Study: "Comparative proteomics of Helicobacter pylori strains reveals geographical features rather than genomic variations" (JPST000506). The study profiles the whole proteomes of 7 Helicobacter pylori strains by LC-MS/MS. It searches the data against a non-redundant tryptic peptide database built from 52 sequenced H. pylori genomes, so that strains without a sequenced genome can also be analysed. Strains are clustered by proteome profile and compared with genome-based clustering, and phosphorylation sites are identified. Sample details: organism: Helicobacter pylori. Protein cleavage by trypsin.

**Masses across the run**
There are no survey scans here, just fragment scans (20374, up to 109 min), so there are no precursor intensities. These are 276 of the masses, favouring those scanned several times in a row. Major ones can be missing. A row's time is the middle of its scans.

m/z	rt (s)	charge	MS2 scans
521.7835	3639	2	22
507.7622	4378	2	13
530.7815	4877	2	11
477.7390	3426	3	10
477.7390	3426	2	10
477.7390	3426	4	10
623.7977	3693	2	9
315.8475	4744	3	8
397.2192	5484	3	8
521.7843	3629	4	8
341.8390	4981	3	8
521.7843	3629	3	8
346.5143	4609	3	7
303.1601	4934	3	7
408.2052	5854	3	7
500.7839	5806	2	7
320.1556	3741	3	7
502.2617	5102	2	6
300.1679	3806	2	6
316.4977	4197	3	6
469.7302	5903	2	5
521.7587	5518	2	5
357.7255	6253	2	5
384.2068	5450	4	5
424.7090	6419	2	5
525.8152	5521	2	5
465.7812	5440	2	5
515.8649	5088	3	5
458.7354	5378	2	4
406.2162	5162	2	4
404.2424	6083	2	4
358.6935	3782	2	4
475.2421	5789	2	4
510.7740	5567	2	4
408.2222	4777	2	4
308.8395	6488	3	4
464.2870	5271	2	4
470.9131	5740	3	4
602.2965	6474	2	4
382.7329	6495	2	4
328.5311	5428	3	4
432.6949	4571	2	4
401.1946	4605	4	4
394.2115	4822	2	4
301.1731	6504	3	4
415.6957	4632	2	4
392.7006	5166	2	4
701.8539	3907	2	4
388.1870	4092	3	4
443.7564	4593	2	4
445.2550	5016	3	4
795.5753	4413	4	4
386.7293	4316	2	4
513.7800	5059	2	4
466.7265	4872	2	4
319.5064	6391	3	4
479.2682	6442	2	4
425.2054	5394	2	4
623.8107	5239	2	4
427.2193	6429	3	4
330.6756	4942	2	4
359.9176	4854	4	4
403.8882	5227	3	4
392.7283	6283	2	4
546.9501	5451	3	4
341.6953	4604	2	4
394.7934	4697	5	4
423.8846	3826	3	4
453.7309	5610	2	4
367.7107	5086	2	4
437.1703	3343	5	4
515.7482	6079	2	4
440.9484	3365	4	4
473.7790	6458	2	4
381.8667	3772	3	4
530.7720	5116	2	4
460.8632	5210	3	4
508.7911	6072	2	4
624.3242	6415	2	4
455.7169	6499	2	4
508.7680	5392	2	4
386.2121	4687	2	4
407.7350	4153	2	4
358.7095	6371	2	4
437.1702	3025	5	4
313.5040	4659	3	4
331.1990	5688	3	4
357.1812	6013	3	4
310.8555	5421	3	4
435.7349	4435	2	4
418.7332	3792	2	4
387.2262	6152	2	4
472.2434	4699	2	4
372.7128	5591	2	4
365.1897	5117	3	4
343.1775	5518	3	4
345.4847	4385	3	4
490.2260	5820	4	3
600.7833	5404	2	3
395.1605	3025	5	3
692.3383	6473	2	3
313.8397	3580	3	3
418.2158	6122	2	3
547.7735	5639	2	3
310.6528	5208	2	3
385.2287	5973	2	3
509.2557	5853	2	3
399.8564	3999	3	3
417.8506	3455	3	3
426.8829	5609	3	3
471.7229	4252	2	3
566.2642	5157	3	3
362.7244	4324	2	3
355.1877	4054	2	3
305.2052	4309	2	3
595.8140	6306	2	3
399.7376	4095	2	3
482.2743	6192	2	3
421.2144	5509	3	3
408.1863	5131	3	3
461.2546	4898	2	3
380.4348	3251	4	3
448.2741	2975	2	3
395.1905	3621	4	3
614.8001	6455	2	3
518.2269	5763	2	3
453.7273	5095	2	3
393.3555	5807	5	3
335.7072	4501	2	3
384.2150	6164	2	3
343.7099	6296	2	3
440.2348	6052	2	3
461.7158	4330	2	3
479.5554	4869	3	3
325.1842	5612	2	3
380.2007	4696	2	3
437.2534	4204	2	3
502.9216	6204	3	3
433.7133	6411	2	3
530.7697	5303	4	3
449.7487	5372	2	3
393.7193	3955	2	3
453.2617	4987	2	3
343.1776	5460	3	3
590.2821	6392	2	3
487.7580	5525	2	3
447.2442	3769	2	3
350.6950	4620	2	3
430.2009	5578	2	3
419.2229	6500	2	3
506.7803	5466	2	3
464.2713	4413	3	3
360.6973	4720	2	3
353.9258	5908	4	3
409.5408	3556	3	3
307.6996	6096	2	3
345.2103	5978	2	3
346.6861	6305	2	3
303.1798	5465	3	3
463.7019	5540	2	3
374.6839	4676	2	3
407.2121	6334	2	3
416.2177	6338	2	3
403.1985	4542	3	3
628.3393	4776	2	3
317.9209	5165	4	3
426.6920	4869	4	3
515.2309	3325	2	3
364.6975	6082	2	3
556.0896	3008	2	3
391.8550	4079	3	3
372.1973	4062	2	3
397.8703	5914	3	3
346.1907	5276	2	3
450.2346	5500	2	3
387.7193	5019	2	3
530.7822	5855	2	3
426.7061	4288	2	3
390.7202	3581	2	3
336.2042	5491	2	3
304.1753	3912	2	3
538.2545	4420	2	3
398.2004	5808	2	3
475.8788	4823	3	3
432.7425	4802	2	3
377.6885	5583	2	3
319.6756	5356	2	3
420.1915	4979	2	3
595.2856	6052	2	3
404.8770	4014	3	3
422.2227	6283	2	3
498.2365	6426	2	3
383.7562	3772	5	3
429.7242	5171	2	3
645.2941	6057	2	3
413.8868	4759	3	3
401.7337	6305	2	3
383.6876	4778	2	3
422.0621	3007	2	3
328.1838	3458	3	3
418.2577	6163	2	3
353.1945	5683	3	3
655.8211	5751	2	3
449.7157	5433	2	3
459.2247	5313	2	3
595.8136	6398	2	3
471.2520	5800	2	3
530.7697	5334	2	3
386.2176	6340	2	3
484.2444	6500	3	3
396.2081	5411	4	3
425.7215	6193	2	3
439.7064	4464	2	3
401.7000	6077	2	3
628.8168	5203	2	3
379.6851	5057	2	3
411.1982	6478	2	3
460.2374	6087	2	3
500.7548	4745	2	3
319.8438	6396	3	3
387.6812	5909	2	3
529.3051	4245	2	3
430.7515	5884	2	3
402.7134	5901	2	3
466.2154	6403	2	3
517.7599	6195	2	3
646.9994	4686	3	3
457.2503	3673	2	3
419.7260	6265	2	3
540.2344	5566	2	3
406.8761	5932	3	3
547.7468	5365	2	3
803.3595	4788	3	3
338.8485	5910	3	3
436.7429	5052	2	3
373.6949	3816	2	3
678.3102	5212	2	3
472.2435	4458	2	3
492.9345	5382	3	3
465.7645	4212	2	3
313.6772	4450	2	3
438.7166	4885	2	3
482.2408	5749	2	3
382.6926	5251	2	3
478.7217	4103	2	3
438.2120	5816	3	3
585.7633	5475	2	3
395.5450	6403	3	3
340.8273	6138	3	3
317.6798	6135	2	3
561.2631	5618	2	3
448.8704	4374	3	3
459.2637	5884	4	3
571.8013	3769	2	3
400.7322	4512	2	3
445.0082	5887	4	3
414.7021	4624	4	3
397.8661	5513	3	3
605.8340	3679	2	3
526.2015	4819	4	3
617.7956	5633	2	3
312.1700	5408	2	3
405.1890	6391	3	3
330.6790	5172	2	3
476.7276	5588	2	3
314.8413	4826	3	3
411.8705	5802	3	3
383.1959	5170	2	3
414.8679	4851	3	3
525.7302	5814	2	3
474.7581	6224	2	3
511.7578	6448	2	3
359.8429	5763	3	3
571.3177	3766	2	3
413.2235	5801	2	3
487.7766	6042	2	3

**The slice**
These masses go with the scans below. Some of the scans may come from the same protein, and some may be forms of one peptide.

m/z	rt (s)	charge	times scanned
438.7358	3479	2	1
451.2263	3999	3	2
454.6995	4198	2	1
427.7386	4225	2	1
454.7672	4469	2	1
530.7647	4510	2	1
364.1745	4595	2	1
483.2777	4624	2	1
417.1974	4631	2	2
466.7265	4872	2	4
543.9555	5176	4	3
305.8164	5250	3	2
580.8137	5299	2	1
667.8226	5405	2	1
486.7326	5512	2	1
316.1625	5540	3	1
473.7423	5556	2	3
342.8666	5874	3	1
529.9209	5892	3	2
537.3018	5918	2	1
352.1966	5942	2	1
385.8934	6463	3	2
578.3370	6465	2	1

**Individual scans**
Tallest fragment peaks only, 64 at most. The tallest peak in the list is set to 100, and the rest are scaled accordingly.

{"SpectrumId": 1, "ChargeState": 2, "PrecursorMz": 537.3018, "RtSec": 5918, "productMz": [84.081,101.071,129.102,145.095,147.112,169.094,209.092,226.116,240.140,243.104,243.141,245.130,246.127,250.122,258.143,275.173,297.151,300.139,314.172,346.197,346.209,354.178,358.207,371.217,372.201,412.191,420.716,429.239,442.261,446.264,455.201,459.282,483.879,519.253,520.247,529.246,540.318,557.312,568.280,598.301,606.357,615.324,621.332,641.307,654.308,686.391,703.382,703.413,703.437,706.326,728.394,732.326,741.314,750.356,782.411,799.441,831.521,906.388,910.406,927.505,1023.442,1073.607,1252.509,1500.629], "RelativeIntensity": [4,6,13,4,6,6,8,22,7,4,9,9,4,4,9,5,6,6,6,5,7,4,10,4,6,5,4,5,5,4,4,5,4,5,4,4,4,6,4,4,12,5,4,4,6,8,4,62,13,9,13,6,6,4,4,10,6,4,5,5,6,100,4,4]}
Best match: GANKPFLAQK
How sure: 99%
Source protein: a variant or close relative of Epoxyqueuosine reductase QueH (queH, A0AAE7P9N7)
Annotated peaks: {"147.112": "y1", "275.173": "y2", "346.209": "y3", "606.357": "y5", "703.413": "y6", "831.521": "y7", "243.104": "b3", "615.324": "b6", "799.441": "b8", "927.505": "b9", "129.102": "y1-H2O", "258.143": "y2-NH3", "442.261": "y4-NH3", "686.391": "y6-NH3", "354.178": "b4-NH3", "226.116": "b5-NH3++", "598.301": "b6-NH3", "782.411": "b8-NH3", "101.071": "a2", "1073.607": "p", "557.312": "int(PFLAQ)", "84.081": "Imm-K-NH3"}

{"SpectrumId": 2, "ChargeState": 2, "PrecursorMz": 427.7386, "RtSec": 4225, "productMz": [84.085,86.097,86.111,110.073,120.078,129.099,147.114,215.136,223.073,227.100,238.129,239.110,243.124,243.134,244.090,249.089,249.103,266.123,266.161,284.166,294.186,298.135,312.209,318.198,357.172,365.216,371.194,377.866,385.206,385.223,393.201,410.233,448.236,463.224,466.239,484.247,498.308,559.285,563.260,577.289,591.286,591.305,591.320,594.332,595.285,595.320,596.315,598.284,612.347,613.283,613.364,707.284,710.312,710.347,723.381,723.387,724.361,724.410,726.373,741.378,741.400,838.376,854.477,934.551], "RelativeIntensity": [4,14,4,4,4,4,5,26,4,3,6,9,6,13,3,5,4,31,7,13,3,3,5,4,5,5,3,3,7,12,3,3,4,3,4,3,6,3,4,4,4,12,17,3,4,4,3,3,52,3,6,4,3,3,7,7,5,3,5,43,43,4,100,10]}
Best match: IENITHK
How sure: 99%
Source protein: Proline--tRNA ligase (proS, P56124)
Annotated peaks: {"147.114": "y1", "284.166": "y2", "385.223": "y3", "498.308": "y4", "612.347": "y5", "741.400": "y6", "371.194": "y6++", "243.134": "b2", "357.172": "b3", "266.161": "y2-H2O", "594.332": "y5-H2O", "595.320": "y5-NH3", "723.381": "y6-H2O", "724.361": "y6-NH3", "215.136": "a2", "854.477": "p", "466.239": "int(NITH)", "86.097": "Imm-L/I", "110.073": "Imm-H"}

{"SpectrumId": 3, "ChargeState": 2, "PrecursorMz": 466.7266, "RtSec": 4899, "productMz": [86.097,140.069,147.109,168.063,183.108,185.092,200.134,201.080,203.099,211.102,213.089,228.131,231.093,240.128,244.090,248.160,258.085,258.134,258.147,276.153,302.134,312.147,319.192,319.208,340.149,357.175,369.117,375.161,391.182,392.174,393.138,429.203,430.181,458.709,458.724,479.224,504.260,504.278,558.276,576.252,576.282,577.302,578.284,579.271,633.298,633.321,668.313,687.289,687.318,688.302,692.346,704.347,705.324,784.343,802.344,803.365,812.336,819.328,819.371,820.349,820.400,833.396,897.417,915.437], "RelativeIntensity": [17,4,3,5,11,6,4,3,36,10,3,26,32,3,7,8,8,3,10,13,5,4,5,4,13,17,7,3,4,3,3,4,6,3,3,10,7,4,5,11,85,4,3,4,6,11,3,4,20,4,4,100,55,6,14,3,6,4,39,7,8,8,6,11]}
Best match: LNEPC(cam)ATK
How sure: 99%
Source protein: Outer membrane protein (AM496_06810, A0ABD4B4A8)
Annotated peaks: {"248.160": "y2", "319.192": "y3", "479.224": "y4", "576.282": "y5", "705.324": "y6", "819.371": "y7", "228.131": "b2", "357.175": "b3", "558.276": "y5-H2O", "687.318": "y6-H2O", "688.302": "y6-NH3", "802.344": "y7-NH3", "340.149": "b3-NH3", "244.090": "int(NE)", "86.097": "Imm-L/I"}

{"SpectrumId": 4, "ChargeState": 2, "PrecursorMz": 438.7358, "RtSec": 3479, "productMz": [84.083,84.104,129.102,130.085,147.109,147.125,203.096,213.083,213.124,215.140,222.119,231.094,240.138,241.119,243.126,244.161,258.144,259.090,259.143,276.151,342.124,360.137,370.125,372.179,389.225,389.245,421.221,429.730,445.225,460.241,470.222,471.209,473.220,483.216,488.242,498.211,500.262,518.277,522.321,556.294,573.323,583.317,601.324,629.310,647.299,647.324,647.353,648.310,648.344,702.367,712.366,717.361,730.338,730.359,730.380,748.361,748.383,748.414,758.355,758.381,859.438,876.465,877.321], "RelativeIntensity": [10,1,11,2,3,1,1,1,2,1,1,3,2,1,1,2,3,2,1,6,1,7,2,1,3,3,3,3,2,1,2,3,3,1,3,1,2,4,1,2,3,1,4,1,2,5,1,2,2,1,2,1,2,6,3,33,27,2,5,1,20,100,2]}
Best match: KTEEIEK
How sure: 90%
Alternative assignments: KTEELEK (confidence 10%)
These differ only by I and L, which have the same mass.
Source protein: Tumor necrosis factor alpha-inducing protein (BIZ48_02855, A0A024C515)
Annotated peaks for the first candidate: {"276.151": "y2", "389.245": "y3", "518.277": "y4", "647.324": "y5", "748.383": "y6", "488.242": "b4", "601.324": "b5", "730.359": "b6", "129.102": "y1-H2O", "130.085": "y1-NH3", "258.144": "y2-H2O", "500.262": "y4-H2O", "629.310": "y5-H2O", "213.124": "b2-NH3", "470.222": "b4-H2O", "471.209": "b4-NH3", "583.317": "b5-H2O", "460.241": "a4", "573.323": "a5", "702.367": "a6", "429.730": "p-H2O++", "876.465": "p", "372.179": "int(EEI)"}

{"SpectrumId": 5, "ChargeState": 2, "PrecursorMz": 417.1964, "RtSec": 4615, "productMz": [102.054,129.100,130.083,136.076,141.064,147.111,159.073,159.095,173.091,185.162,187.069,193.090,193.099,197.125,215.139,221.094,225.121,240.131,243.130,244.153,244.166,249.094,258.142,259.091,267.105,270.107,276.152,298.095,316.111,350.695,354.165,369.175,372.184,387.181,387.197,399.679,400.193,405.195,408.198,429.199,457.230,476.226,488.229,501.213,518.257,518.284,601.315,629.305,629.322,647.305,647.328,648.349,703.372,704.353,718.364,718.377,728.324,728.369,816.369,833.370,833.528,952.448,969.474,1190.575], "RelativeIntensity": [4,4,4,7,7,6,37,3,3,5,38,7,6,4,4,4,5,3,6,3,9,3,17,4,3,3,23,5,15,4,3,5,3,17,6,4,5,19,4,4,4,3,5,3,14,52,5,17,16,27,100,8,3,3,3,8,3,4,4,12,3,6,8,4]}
Best match: DAELEEK
How sure: 99%
Source protein: a variant or close relative of Proline--tRNA ligase (proS, P56124)
Annotated peaks: {"147.111": "y1", "276.152": "y2", "405.195": "y3", "518.284": "y4", "647.328": "y5", "718.364": "y6", "187.069": "b2", "316.111": "b3", "429.199": "b4", "129.100": "y1-H2O", "258.142": "y2-H2O", "387.181": "y3-H2O", "629.322": "y5-H2O", "159.073": "a2", "408.198": "p-H2O++", "215.139": "int(EL-CO)", "225.121": "int(EL-H2O)", "243.130": "int(EL)", "259.091": "int(EE)", "501.213": "int(ELEE)", "102.054": "Imm-E"}

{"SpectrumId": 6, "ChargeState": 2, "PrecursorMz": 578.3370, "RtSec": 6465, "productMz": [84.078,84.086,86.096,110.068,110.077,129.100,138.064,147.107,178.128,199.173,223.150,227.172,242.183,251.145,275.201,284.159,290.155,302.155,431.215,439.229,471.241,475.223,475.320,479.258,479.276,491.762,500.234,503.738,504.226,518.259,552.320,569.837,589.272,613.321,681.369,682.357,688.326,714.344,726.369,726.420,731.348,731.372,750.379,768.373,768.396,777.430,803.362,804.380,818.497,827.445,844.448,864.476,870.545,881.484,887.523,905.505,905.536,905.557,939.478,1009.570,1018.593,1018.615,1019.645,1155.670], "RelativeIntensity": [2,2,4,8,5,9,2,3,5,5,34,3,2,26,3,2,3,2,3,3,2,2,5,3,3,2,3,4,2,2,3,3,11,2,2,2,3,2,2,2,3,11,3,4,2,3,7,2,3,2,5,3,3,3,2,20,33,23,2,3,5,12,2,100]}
Best match: HISTIESLKK
How sure: 99%
Source protein: Cag pathogenicity island protein D (BCM300_00565, A0A238GUH8)
Annotated peaks: {"475.320": "y4", "818.497": "y7", "905.536": "y8", "1018.615": "y9", "251.145": "b2", "439.229": "b4", "552.320": "b5", "681.369": "b6", "768.396": "b7", "881.484": "b8", "1009.570": "b9", "887.523": "y8-H2O", "750.379": "b7-H2O", "569.837": "p-NH3++", "1155.670": "p", "431.215": "int(STIE)", "86.096": "Imm-L/I"}

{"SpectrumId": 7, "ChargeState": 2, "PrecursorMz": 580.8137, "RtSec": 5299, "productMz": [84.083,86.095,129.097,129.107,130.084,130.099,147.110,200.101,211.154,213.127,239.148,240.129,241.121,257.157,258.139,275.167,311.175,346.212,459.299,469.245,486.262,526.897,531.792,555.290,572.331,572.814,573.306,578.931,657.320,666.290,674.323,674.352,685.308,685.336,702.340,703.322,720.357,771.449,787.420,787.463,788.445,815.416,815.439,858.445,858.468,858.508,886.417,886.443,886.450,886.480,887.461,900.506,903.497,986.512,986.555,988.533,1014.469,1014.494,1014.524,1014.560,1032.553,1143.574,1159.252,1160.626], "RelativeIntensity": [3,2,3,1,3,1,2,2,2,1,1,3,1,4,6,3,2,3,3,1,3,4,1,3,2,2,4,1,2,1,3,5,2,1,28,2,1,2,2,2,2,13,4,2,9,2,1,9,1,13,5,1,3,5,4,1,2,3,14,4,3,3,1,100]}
Best match: RVTESELAQK
How sure: 99%
Source protein: CDP-diacylglycerol pyrophosphatase (cdh, A0ABD7CFA9)
Annotated peaks: {"147.110": "y1", "275.167": "y2", "346.212": "y3", "459.299": "y4", "486.262": "b4", "573.306": "b5", "702.340": "b6", "815.416": "b7", "886.450": "b8", "1014.524": "b9", "130.084": "y1-NH3", "257.157": "y2-H2O", "258.139": "y2-NH3", "887.461": "y8-H2O", "986.512": "y9-H2O", "239.148": "b2-NH3", "469.245": "b4-NH3", "555.290": "b5-H2O", "685.308": "b6-NH3", "858.468": "a8", "1160.626": "p", "86.095": "Imm-L/I"}

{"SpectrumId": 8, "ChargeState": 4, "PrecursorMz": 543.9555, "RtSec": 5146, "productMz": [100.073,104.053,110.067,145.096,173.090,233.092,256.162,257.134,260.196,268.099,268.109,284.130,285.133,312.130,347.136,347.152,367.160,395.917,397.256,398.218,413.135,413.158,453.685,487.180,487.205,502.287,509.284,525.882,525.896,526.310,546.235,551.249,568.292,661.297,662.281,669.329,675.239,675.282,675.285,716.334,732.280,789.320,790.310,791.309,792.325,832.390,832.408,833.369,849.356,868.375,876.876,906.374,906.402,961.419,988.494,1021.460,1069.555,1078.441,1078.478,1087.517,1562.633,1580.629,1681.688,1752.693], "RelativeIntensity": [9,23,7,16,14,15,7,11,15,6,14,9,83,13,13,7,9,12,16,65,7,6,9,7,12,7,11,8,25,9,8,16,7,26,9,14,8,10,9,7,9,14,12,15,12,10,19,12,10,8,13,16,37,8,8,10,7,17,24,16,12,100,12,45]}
Best match: no peptide assigned

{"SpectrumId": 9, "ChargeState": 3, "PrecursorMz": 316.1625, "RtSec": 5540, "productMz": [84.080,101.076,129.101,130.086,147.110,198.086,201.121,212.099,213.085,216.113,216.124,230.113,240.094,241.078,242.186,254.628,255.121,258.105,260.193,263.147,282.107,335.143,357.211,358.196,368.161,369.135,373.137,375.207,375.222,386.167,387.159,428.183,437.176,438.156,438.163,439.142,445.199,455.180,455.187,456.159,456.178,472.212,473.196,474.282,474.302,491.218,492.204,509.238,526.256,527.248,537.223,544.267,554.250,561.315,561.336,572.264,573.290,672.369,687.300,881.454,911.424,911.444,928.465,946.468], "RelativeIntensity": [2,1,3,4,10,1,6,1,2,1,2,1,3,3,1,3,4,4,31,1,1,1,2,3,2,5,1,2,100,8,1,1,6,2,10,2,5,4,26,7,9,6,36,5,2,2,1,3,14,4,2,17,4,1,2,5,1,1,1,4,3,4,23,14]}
Best match: QEQSVDIK
How sure: 99%
Source protein: Small ribosomal subunit protein uS9 (rpsI, P66637)
Annotated peaks: {"147.110": "y1", "260.193": "y2", "375.222": "y3", "474.282": "y4", "561.315": "y5", "258.105": "b2", "386.167": "b3", "473.196": "b4", "572.264": "b5", "687.300": "b6", "129.101": "y1-H2O", "130.086": "y1-NH3", "242.186": "y2-H2O", "357.211": "y3-H2O", "358.196": "y3-NH3", "672.369": "y6-NH3", "240.094": "b2-H2O", "241.078": "b2-NH3", "368.161": "b3-H2O", "369.135": "b3-NH3", "455.187": "b4-H2O", "456.178": "b4-NH3", "554.250": "b5-H2O", "230.113": "a2", "445.199": "a4", "544.267": "a5", "84.080": "Imm-K-NH3"}

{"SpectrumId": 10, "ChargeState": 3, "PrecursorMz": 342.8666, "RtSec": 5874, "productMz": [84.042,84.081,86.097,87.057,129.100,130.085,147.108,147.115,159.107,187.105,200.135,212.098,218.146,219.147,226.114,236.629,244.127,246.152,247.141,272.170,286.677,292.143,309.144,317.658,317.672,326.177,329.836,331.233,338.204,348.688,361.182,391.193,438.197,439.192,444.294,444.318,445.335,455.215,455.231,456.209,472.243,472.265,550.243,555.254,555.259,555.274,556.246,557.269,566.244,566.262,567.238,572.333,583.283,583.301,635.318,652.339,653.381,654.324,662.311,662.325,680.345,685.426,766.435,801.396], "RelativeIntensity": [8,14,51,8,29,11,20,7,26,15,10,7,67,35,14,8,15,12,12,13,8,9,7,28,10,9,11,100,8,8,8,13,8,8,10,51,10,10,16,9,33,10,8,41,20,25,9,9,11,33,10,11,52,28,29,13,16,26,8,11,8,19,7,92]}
Best match: KDPNQLIAK
How sure: 99%
Source protein: Epoxyqueuosine reductase QueH (queH, A0AAE7P9N7)
Annotated peaks: {"147.115": "y1", "218.146": "y2", "331.233": "y3", "444.318": "y4", "244.127": "b2", "455.231": "b4", "583.283": "b5", "292.143": "b5++", "348.688": "b6++", "129.100": "y1-H2O", "130.085": "y1-NH3", "766.435": "y7-NH3", "438.197": "b4-NH3", "566.262": "b5-NH3", "84.081": "Imm-K-NH3", "86.097": "Imm-L/I", "87.057": "Imm-N"}

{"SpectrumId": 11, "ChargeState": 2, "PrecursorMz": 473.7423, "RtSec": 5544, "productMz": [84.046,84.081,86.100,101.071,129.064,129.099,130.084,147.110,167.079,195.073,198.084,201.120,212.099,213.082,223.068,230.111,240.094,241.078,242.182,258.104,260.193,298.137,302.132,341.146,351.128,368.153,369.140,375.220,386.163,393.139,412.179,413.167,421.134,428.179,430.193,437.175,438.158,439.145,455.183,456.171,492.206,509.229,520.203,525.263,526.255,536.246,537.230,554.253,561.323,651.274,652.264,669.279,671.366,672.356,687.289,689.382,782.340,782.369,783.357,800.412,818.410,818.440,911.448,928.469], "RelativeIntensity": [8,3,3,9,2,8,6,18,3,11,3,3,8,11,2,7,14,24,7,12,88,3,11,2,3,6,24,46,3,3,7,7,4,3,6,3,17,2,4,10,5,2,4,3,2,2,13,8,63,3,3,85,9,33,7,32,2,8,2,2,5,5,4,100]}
Same neutral mass as scan 9, at another charge and at about the same time. Shared peaks include scan 9's b2, b3, b6, y1, y2, y3 and y5.
Best match: QEQSVDIK
How sure: 99%
Source protein: Small ribosomal subunit protein uS9 (rpsI, P66637)
Annotated peaks: {"147.110": "y1", "260.193": "y2", "375.220": "y3", "561.323": "y5", "689.382": "y6", "818.440": "y7", "258.104": "b2", "386.163": "b3", "687.289": "b6", "129.099": "y1-H2O", "130.084": "y1-NH3", "242.182": "y2-H2O", "671.366": "y6-H2O", "672.356": "y6-NH3", "800.412": "y7-H2O", "240.094": "b2-H2O", "241.078": "b2-NH3", "368.153": "b3-H2O", "369.140": "b3-NH3", "455.183": "b4-H2O", "456.171": "b4-NH3", "554.253": "b5-H2O", "669.279": "b6-H2O", "782.369": "b7-H2O", "783.357": "b7-NH3", "101.071": "a1", "230.111": "a2", "302.132": "int(SVD)", "430.193": "int(QSVD)", "84.081": "Imm-K-NH3"}

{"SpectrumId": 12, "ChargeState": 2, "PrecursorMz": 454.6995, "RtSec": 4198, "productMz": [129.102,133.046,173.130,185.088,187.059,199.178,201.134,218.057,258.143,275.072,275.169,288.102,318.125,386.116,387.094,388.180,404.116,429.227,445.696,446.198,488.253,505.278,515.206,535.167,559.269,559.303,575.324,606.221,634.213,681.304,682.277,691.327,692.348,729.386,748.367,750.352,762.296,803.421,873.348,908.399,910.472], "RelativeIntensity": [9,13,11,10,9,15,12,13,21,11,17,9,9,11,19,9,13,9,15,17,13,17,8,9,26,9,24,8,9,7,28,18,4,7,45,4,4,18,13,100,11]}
Best match: C(cam)GGEMVQK
How sure: 99%
Source protein: DNA topoisomerase 1 (topA, P55991)
Annotated peaks: {"275.169": "y2", "505.278": "y4", "748.367": "y7", "218.057": "b2", "404.116": "b4", "535.167": "b5", "762.296": "b7", "129.102": "y1-H2O", "258.143": "y2-NH3", "488.253": "y4-NH3", "386.116": "b4-H2O", "445.696": "p-H2O++"}

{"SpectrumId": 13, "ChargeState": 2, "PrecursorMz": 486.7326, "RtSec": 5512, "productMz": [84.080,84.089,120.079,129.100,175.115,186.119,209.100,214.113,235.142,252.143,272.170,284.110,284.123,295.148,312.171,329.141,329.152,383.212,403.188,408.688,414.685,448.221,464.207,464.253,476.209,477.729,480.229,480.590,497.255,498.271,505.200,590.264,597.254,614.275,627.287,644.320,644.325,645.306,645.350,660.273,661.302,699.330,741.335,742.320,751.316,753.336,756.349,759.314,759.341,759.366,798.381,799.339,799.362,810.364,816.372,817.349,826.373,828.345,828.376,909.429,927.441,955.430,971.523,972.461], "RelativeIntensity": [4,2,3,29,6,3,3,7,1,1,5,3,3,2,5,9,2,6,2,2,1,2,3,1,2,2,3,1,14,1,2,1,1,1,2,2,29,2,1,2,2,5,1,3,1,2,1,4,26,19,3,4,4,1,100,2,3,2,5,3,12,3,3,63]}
Best match: (cam)-VGDFNAHR
How sure: 85%
Source protein: Large ribosomal subunit protein bL17 (rplQ, P56042)
Annotated peaks: {"175.115": "y1", "312.171": "y2", "383.212": "y3", "497.255": "y4", "644.325": "y5", "759.341": "y6", "816.372": "y7", "408.688": "y7++", "329.141": "b3", "476.209": "b4", "590.264": "b5", "661.302": "b6", "295.148": "y2-NH3", "480.229": "y4-NH3", "627.287": "y5-NH3", "741.335": "y6-H2O", "742.320": "y6-NH3", "799.339": "y7-NH3", "129.100": "a1", "186.119": "a2", "477.729": "p-H2O++", "972.461": "p", "209.100": "int(AH)", "120.079": "Imm-F"}

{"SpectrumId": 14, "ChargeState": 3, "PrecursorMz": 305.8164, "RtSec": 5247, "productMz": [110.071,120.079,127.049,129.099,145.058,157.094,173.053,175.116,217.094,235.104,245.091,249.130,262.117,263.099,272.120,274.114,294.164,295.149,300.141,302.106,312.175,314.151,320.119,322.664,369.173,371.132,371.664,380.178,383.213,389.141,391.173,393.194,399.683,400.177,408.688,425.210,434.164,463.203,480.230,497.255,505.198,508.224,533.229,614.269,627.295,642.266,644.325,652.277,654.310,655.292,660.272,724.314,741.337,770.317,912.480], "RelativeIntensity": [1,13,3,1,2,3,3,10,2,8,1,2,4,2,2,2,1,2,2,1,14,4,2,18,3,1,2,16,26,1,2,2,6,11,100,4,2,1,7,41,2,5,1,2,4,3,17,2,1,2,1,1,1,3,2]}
Compared with scan 13, this peptide measures about 57.02 Da lighter. The peaks in common include scan 13's y1, y2, y3, y4, y5 and y7++. Shifted by that mass: that scan's b3 to 272.120, b5 to 533.229.
Best match: VGDFNAHR
How sure: 99%
Source protein: Large ribosomal subunit protein bL17 (rplQ, P56042)
Annotated peaks: {"175.116": "y1", "312.175": "y2", "383.213": "y3", "497.255": "y4", "249.130": "y4++", "644.325": "y5", "322.664": "y5++", "380.178": "y6++", "408.688": "y7++", "157.094": "b2", "272.120": "b3", "533.229": "b5", "741.337": "b7", "294.164": "y2-H2O", "295.149": "y2-NH3", "480.230": "y4-NH3", "627.295": "y5-NH3", "314.151": "y5-NH3++", "371.664": "y6-NH3++", "399.683": "y7-H2O++", "400.177": "y7-NH3++", "724.314": "b7-NH3", "129.099": "a2", "300.141": "p-NH3+++", "145.058": "int(GD-CO)", "173.053": "int(GD)", "235.104": "int(DF-CO)", "262.117": "int(FN)", "263.099": "int(DF)", "320.119": "int(GDF)", "434.164": "int(GDFN)", "110.071": "Imm-H", "120.079": "Imm-F"}

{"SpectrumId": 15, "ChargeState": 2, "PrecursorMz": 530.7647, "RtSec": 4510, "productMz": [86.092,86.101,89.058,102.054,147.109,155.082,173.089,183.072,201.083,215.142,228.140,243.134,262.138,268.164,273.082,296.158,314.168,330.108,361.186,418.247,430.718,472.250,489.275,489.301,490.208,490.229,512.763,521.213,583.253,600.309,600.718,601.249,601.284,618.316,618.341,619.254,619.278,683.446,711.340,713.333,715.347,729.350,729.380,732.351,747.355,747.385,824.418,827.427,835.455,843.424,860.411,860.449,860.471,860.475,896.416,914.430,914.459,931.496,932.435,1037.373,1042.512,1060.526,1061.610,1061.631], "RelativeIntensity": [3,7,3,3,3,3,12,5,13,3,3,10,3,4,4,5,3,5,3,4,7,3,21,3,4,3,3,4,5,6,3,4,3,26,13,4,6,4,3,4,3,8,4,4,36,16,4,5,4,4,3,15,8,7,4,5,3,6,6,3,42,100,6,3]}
Best match: EALEEARN(deam)K
How sure: 98%
Source protein: DNA topoisomerase 1 (topA, P55991)
Annotated peaks: {"262.138": "y2", "418.247": "y3", "489.275": "y4", "618.316": "y5", "747.355": "y6", "860.449": "y7", "430.718": "y7++", "931.496": "y8", "201.083": "b2", "314.168": "b3", "914.430": "b8", "472.250": "y4-NH3", "600.309": "y5-H2O", "601.284": "y5-NH3", "729.350": "y6-H2O", "843.424": "y7-NH3", "914.459": "y8-NH3", "183.072": "b2-H2O", "296.158": "b3-H2O", "896.416": "b8-H2O", "102.054": "a1", "173.089": "a2", "1060.526": "p"}

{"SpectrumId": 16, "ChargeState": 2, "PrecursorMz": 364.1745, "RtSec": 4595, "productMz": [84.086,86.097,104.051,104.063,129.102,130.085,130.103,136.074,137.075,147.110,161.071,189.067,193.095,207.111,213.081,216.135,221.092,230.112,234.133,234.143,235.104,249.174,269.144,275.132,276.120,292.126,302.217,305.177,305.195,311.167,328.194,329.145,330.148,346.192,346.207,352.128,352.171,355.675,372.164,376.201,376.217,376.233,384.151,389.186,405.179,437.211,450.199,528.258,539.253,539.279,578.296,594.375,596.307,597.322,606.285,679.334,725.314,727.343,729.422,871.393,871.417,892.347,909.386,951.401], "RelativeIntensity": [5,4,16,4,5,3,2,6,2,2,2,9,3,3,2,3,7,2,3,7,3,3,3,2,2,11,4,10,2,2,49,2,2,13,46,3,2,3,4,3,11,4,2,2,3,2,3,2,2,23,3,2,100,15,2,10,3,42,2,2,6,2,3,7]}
Best match: MGYAASK
How sure: 99%
Source protein: Aminotransferase (RGC53_05650, A0AAW8XHL7)
Annotated peaks: {"147.110": "y1", "234.143": "y2", "305.177": "y3", "376.217": "y4", "539.279": "y5", "596.307": "y6", "189.067": "b2", "352.128": "b3", "129.102": "y1-H2O", "130.085": "y1-NH3", "216.135": "y2-H2O", "578.296": "y6-H2O", "161.071": "a2", "727.343": "p", "230.112": "int(AAS)", "292.126": "int(GYA)", "104.051": "Imm-M", "136.074": "Imm-Y"}

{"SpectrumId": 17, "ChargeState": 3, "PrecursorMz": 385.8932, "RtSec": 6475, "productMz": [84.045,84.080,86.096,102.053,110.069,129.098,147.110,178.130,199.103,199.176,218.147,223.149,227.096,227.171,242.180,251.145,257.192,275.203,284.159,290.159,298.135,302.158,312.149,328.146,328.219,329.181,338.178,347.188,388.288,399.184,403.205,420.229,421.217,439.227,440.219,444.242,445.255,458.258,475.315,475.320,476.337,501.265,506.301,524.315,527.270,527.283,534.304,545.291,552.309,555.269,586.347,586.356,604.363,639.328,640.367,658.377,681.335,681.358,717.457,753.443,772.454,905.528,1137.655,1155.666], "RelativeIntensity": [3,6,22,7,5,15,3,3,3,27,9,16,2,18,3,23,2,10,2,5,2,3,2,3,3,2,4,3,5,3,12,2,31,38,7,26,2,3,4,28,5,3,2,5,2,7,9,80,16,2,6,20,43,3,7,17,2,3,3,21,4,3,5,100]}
The same neutral mass as scan 6, at another charge and at about the same time. Shared peaks include that scan's b2, b4, b5, b6, y4 and y8.
Best match: HISTIESLKK
How sure: 99%
Source protein: Cag pathogenicity island protein D (BCM300_00565, A0A238GUH8)
Annotated peaks: {"147.110": "y1", "275.203": "y2", "388.288": "y3", "475.320": "y4", "604.363": "y5", "717.457": "y6", "905.528": "y8", "251.145": "b2", "338.178": "b3", "439.227": "b4", "552.309": "b5", "681.358": "b6", "586.356": "y5-H2O", "421.217": "b4-H2O", "534.304": "b5-H2O", "223.149": "a2", "524.315": "a5", "1155.666": "p", "458.258": "int(ESLK)", "84.080": "Imm-K-NH3", "86.096": "Imm-L/I", "102.053": "Imm-E", "110.069": "Imm-H"}

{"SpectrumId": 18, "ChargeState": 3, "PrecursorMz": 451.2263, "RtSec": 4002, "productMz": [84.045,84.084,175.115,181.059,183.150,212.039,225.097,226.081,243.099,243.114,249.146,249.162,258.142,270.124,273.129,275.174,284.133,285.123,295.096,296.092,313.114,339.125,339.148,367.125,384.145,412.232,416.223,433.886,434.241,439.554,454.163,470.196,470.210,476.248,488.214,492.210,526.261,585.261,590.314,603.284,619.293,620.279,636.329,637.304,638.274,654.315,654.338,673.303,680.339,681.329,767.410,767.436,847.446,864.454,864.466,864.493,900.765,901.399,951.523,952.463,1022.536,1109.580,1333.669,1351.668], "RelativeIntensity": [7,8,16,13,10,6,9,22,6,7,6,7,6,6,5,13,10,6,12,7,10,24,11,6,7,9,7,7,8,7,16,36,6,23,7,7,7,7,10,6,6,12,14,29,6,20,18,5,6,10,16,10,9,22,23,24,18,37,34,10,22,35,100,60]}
Best match: QNSASPIQNHQK
How sure: 99%
Source protein: a variant or close relative of SH3 domain-containing protein (F7218_03900, A0A7K1P005)
Annotated peaks: {"275.174": "y2", "412.232": "y3", "654.338": "y5", "767.410": "y6", "864.466": "y7", "476.248": "y8++", "1022.536": "y9", "1109.580": "y10", "488.214": "b5", "585.261": "b6", "603.284": "b11++", "258.142": "y2-NH3", "637.304": "y5-NH3", "847.446": "y7-NH3", "225.097": "b2-H2O", "226.081": "b2-NH3", "313.114": "b3-NH3", "384.145": "b4-NH3", "470.196": "b5-H2O", "680.339": "b7-H2O", "681.329": "b7-NH3", "1351.668": "p", "84.045": "Imm-Q-NH3"}

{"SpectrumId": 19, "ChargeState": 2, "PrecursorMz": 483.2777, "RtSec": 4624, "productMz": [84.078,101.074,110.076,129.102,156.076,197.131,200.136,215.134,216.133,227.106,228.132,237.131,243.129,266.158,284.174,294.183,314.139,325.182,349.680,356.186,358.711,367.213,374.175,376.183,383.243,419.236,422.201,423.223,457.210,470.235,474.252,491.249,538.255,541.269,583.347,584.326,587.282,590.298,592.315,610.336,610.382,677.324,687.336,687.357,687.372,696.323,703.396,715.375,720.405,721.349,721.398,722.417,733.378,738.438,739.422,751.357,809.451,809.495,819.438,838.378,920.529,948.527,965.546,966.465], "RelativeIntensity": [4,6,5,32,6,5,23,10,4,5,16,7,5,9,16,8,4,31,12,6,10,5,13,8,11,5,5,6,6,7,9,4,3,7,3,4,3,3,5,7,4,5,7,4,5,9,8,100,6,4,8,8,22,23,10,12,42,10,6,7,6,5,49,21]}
Best match: (cam)-VAQNIVHK
How sure: 85%
Source protein: Tumor necrosis factor alpha-inducing protein (BIZ48_02855, A0A024C515)
Annotated peaks: {"284.174": "y2", "383.243": "y3", "738.438": "y6", "809.451": "y7", "228.132": "b2", "356.186": "b3", "470.235": "b4", "819.438": "b7", "266.158": "y2-H2O", "721.398": "y6-NH3", "129.102": "a1", "200.136": "a2", "965.546": "p"}

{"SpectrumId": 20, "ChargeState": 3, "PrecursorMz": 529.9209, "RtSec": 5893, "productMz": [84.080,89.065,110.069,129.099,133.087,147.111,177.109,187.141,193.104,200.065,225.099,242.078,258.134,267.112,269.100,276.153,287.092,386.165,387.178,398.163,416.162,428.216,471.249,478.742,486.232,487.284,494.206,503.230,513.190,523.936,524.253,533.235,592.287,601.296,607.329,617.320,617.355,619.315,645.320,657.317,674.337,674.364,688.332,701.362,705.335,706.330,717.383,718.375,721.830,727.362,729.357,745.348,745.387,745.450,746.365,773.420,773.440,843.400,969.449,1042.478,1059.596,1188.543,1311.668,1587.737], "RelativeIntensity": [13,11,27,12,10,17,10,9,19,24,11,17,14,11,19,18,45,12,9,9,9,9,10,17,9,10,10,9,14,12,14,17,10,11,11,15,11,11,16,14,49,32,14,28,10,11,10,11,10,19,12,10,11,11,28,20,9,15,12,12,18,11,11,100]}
Best match: MRNELTHSVNEEK picked at isotope +1
How sure: 25%
Source protein: Flagellar assembly protein FliH (B0X41_00695, A0AB36KE81), if the peptide is right
Annotated peaks: {"147.111": "y1", "276.153": "y2", "705.335": "y6", "969.449": "b8", "727.362": "b6-H2O", "84.080": "Imm-K-NH3", "110.069": "Imm-H"}

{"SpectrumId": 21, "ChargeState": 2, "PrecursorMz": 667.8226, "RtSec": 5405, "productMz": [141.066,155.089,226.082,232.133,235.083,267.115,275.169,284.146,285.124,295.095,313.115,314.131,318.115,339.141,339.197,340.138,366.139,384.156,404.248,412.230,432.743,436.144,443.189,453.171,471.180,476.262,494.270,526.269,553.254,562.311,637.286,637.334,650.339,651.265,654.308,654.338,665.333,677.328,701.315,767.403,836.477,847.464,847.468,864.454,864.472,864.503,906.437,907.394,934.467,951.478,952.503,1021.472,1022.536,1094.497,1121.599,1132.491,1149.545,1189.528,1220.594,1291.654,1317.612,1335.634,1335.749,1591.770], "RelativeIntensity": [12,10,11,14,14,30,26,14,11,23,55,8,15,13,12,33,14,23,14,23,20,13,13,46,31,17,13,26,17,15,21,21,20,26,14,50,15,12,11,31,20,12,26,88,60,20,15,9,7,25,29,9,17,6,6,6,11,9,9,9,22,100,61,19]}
Compared with scan 18, this peptide measures about 17.03 Da lighter. The peaks in common include scan 18's y2, y3, y5, y6, y7 and y9. Shifted by that mass: that scan's b5 to 471.180.
Best match: (pyro)-QNSASPIQNHQK
How sure: 99%
Source protein: a variant or close relative of SH3 domain-containing protein (F7218_03900, A0A7K1P005)
Annotated peaks: {"275.169": "y2", "412.230": "y3", "526.269": "y4", "654.338": "y5", "767.403": "y6", "864.472": "y7", "432.743": "y7++", "476.262": "y8++", "1022.536": "y9", "226.082": "b2", "313.115": "b3", "384.156": "b4", "471.180": "b5", "934.467": "y8-NH3", "366.139": "b4-H2O", "453.171": "b5-H2O", "285.124": "a3", "443.189": "a5"}

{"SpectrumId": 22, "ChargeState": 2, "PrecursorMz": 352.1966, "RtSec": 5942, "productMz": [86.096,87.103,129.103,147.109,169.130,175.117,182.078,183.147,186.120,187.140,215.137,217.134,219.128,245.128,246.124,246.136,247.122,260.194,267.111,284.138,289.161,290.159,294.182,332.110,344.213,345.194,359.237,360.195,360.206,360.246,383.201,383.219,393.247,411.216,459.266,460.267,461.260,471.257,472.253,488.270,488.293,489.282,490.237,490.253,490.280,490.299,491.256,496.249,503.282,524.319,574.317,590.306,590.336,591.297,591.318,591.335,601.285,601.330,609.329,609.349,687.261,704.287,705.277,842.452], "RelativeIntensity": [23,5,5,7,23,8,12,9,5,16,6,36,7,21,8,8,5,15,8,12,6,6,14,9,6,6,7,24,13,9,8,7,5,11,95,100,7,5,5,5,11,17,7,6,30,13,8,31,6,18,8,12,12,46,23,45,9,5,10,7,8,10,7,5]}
Best match: LMVAGGR
How sure: 99%
Source protein: Biotin synthase (bioB, O25956)
Annotated peaks: {"175.117": "y1", "289.161": "y3", "360.195": "y4", "459.266": "y5", "590.306": "y6", "245.128": "b2", "472.253": "b5", "217.134": "a2", "86.096": "Imm-L/I"}

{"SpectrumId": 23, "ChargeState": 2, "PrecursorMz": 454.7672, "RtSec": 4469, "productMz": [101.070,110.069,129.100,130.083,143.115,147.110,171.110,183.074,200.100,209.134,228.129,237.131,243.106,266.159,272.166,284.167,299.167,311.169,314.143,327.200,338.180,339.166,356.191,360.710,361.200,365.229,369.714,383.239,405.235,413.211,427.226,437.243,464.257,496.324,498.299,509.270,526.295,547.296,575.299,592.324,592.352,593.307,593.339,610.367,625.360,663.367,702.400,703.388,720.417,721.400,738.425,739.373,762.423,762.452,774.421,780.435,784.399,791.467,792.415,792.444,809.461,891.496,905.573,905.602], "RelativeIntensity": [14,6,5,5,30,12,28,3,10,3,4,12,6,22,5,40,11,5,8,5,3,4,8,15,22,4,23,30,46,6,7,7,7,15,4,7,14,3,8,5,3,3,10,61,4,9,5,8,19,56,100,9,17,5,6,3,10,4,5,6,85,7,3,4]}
Compared with scan 19, the neutral mass is about 57.02 Da lighter. Shared peaks include scan 19's y2, y3, y6 and y7. Shifted by that mass: that scan's b2 to 171.110, b3 to 299.167, b4 to 413.211, b7 to 762.423.
Best match: VAQNIVHK
How sure: 99%
Source protein: Tumor necrosis factor alpha-inducing protein (BIZ48_02855, A0A024C515)
Annotated peaks: {"284.167": "y2", "383.239": "y3", "496.324": "y4", "610.367": "y5", "738.425": "y6", "369.714": "y6++", "809.461": "y7", "405.235": "y7++", "171.110": "b2", "299.167": "b3", "413.211": "b4", "526.295": "b5", "625.360": "b6", "762.423": "b7", "266.159": "y2-H2O", "365.229": "y3-H2O", "593.339": "y5-NH3", "721.400": "y6-NH3", "361.200": "y6-NH3++", "792.444": "y7-NH3", "509.270": "b5-NH3", "143.115": "a2", "498.299": "a5", "200.100": "int(AQ)", "243.106": "int(QN)", "314.143": "int(AQN)", "327.200": "int(NIV)", "356.191": "int(QNI)", "427.226": "int(AQNI)", "464.257": "int(NIVH)", "101.070": "Imm-Q", "110.069": "Imm-H"}

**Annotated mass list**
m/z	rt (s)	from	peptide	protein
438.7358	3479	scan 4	KTEEIEK	Tumor necrosis factor alpha-inducing protein (A0A024C515)
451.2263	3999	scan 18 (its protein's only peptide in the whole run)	QNSASPIQNHQK	a variant or close relative of SH3 domain-containing protein (A0A7K1P005) (rests on one peptide)
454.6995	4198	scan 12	C(cam)GGEMVQK	topA
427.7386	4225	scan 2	IENITHK	proS
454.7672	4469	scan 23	VAQNIVHK	Tumor necrosis factor alpha-inducing protein (A0A024C515)
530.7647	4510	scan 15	EALEEARN(deam)K	topA
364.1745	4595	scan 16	MGYAASK	Aminotransferase (A0AAW8XHL7)
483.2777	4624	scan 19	(cam)-VAQNIVHK	Tumor necrosis factor alpha-inducing protein (A0A024C515)
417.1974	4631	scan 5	DAELEEK	a variant or close relative of proS
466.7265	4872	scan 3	LNEPC(cam)ATK	Outer membrane protein (A0ABD4B4A8)
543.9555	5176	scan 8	unknown	-
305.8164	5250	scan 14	VGDFNAHR	rplQ
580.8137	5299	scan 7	RVTESELAQK	cdh
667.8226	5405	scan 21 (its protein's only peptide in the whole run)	(pyro)-QNSASPIQNHQK	a variant or close relative of SH3 domain-containing protein (A0A7K1P005) (rests on one peptide)
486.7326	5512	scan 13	(cam)-VGDFNAHR	rplQ
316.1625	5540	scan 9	QEQSVDIK	rpsI
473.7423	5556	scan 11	QEQSVDIK	rpsI
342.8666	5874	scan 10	KDPNQLIAK	queH
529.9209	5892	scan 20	MRNELTHSVNEEK picked at isotope +1 (only a guess)	Flagellar assembly protein FliH (A0AB36KE81), if the peptide is right
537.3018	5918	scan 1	GANKPFLAQK	a variant or close relative of queH
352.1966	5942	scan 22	LMVAGGR	bioB
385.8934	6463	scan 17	HISTIESLKK	Cag pathogenicity island protein D (A0A238GUH8)
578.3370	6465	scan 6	HISTIESLKK	Cag pathogenicity island protein D (A0A238GUH8)

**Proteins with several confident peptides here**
- Scans 1 and 10: 2 peptides of Epoxyqueuosine reductase QueH (queH, A0AAE7P9N7) or of its close relatives.
- Scans 2 and 5: 2 peptides of Proline--tRNA ligase (proS, P56124) or of its close relatives.
- Scans 4, 19 and 23: 2 peptides of Tumor necrosis factor alpha-inducing protein (BIZ48_02855, A0A024C515). These scans cover residues 66-72 and 82-89 of its 192 residues.
- Scans 12 and 15: 2 peptides of DNA topoisomerase 1 (topA, P55991). These scans cover residues 308-316 and 619-626 of its 736 residues.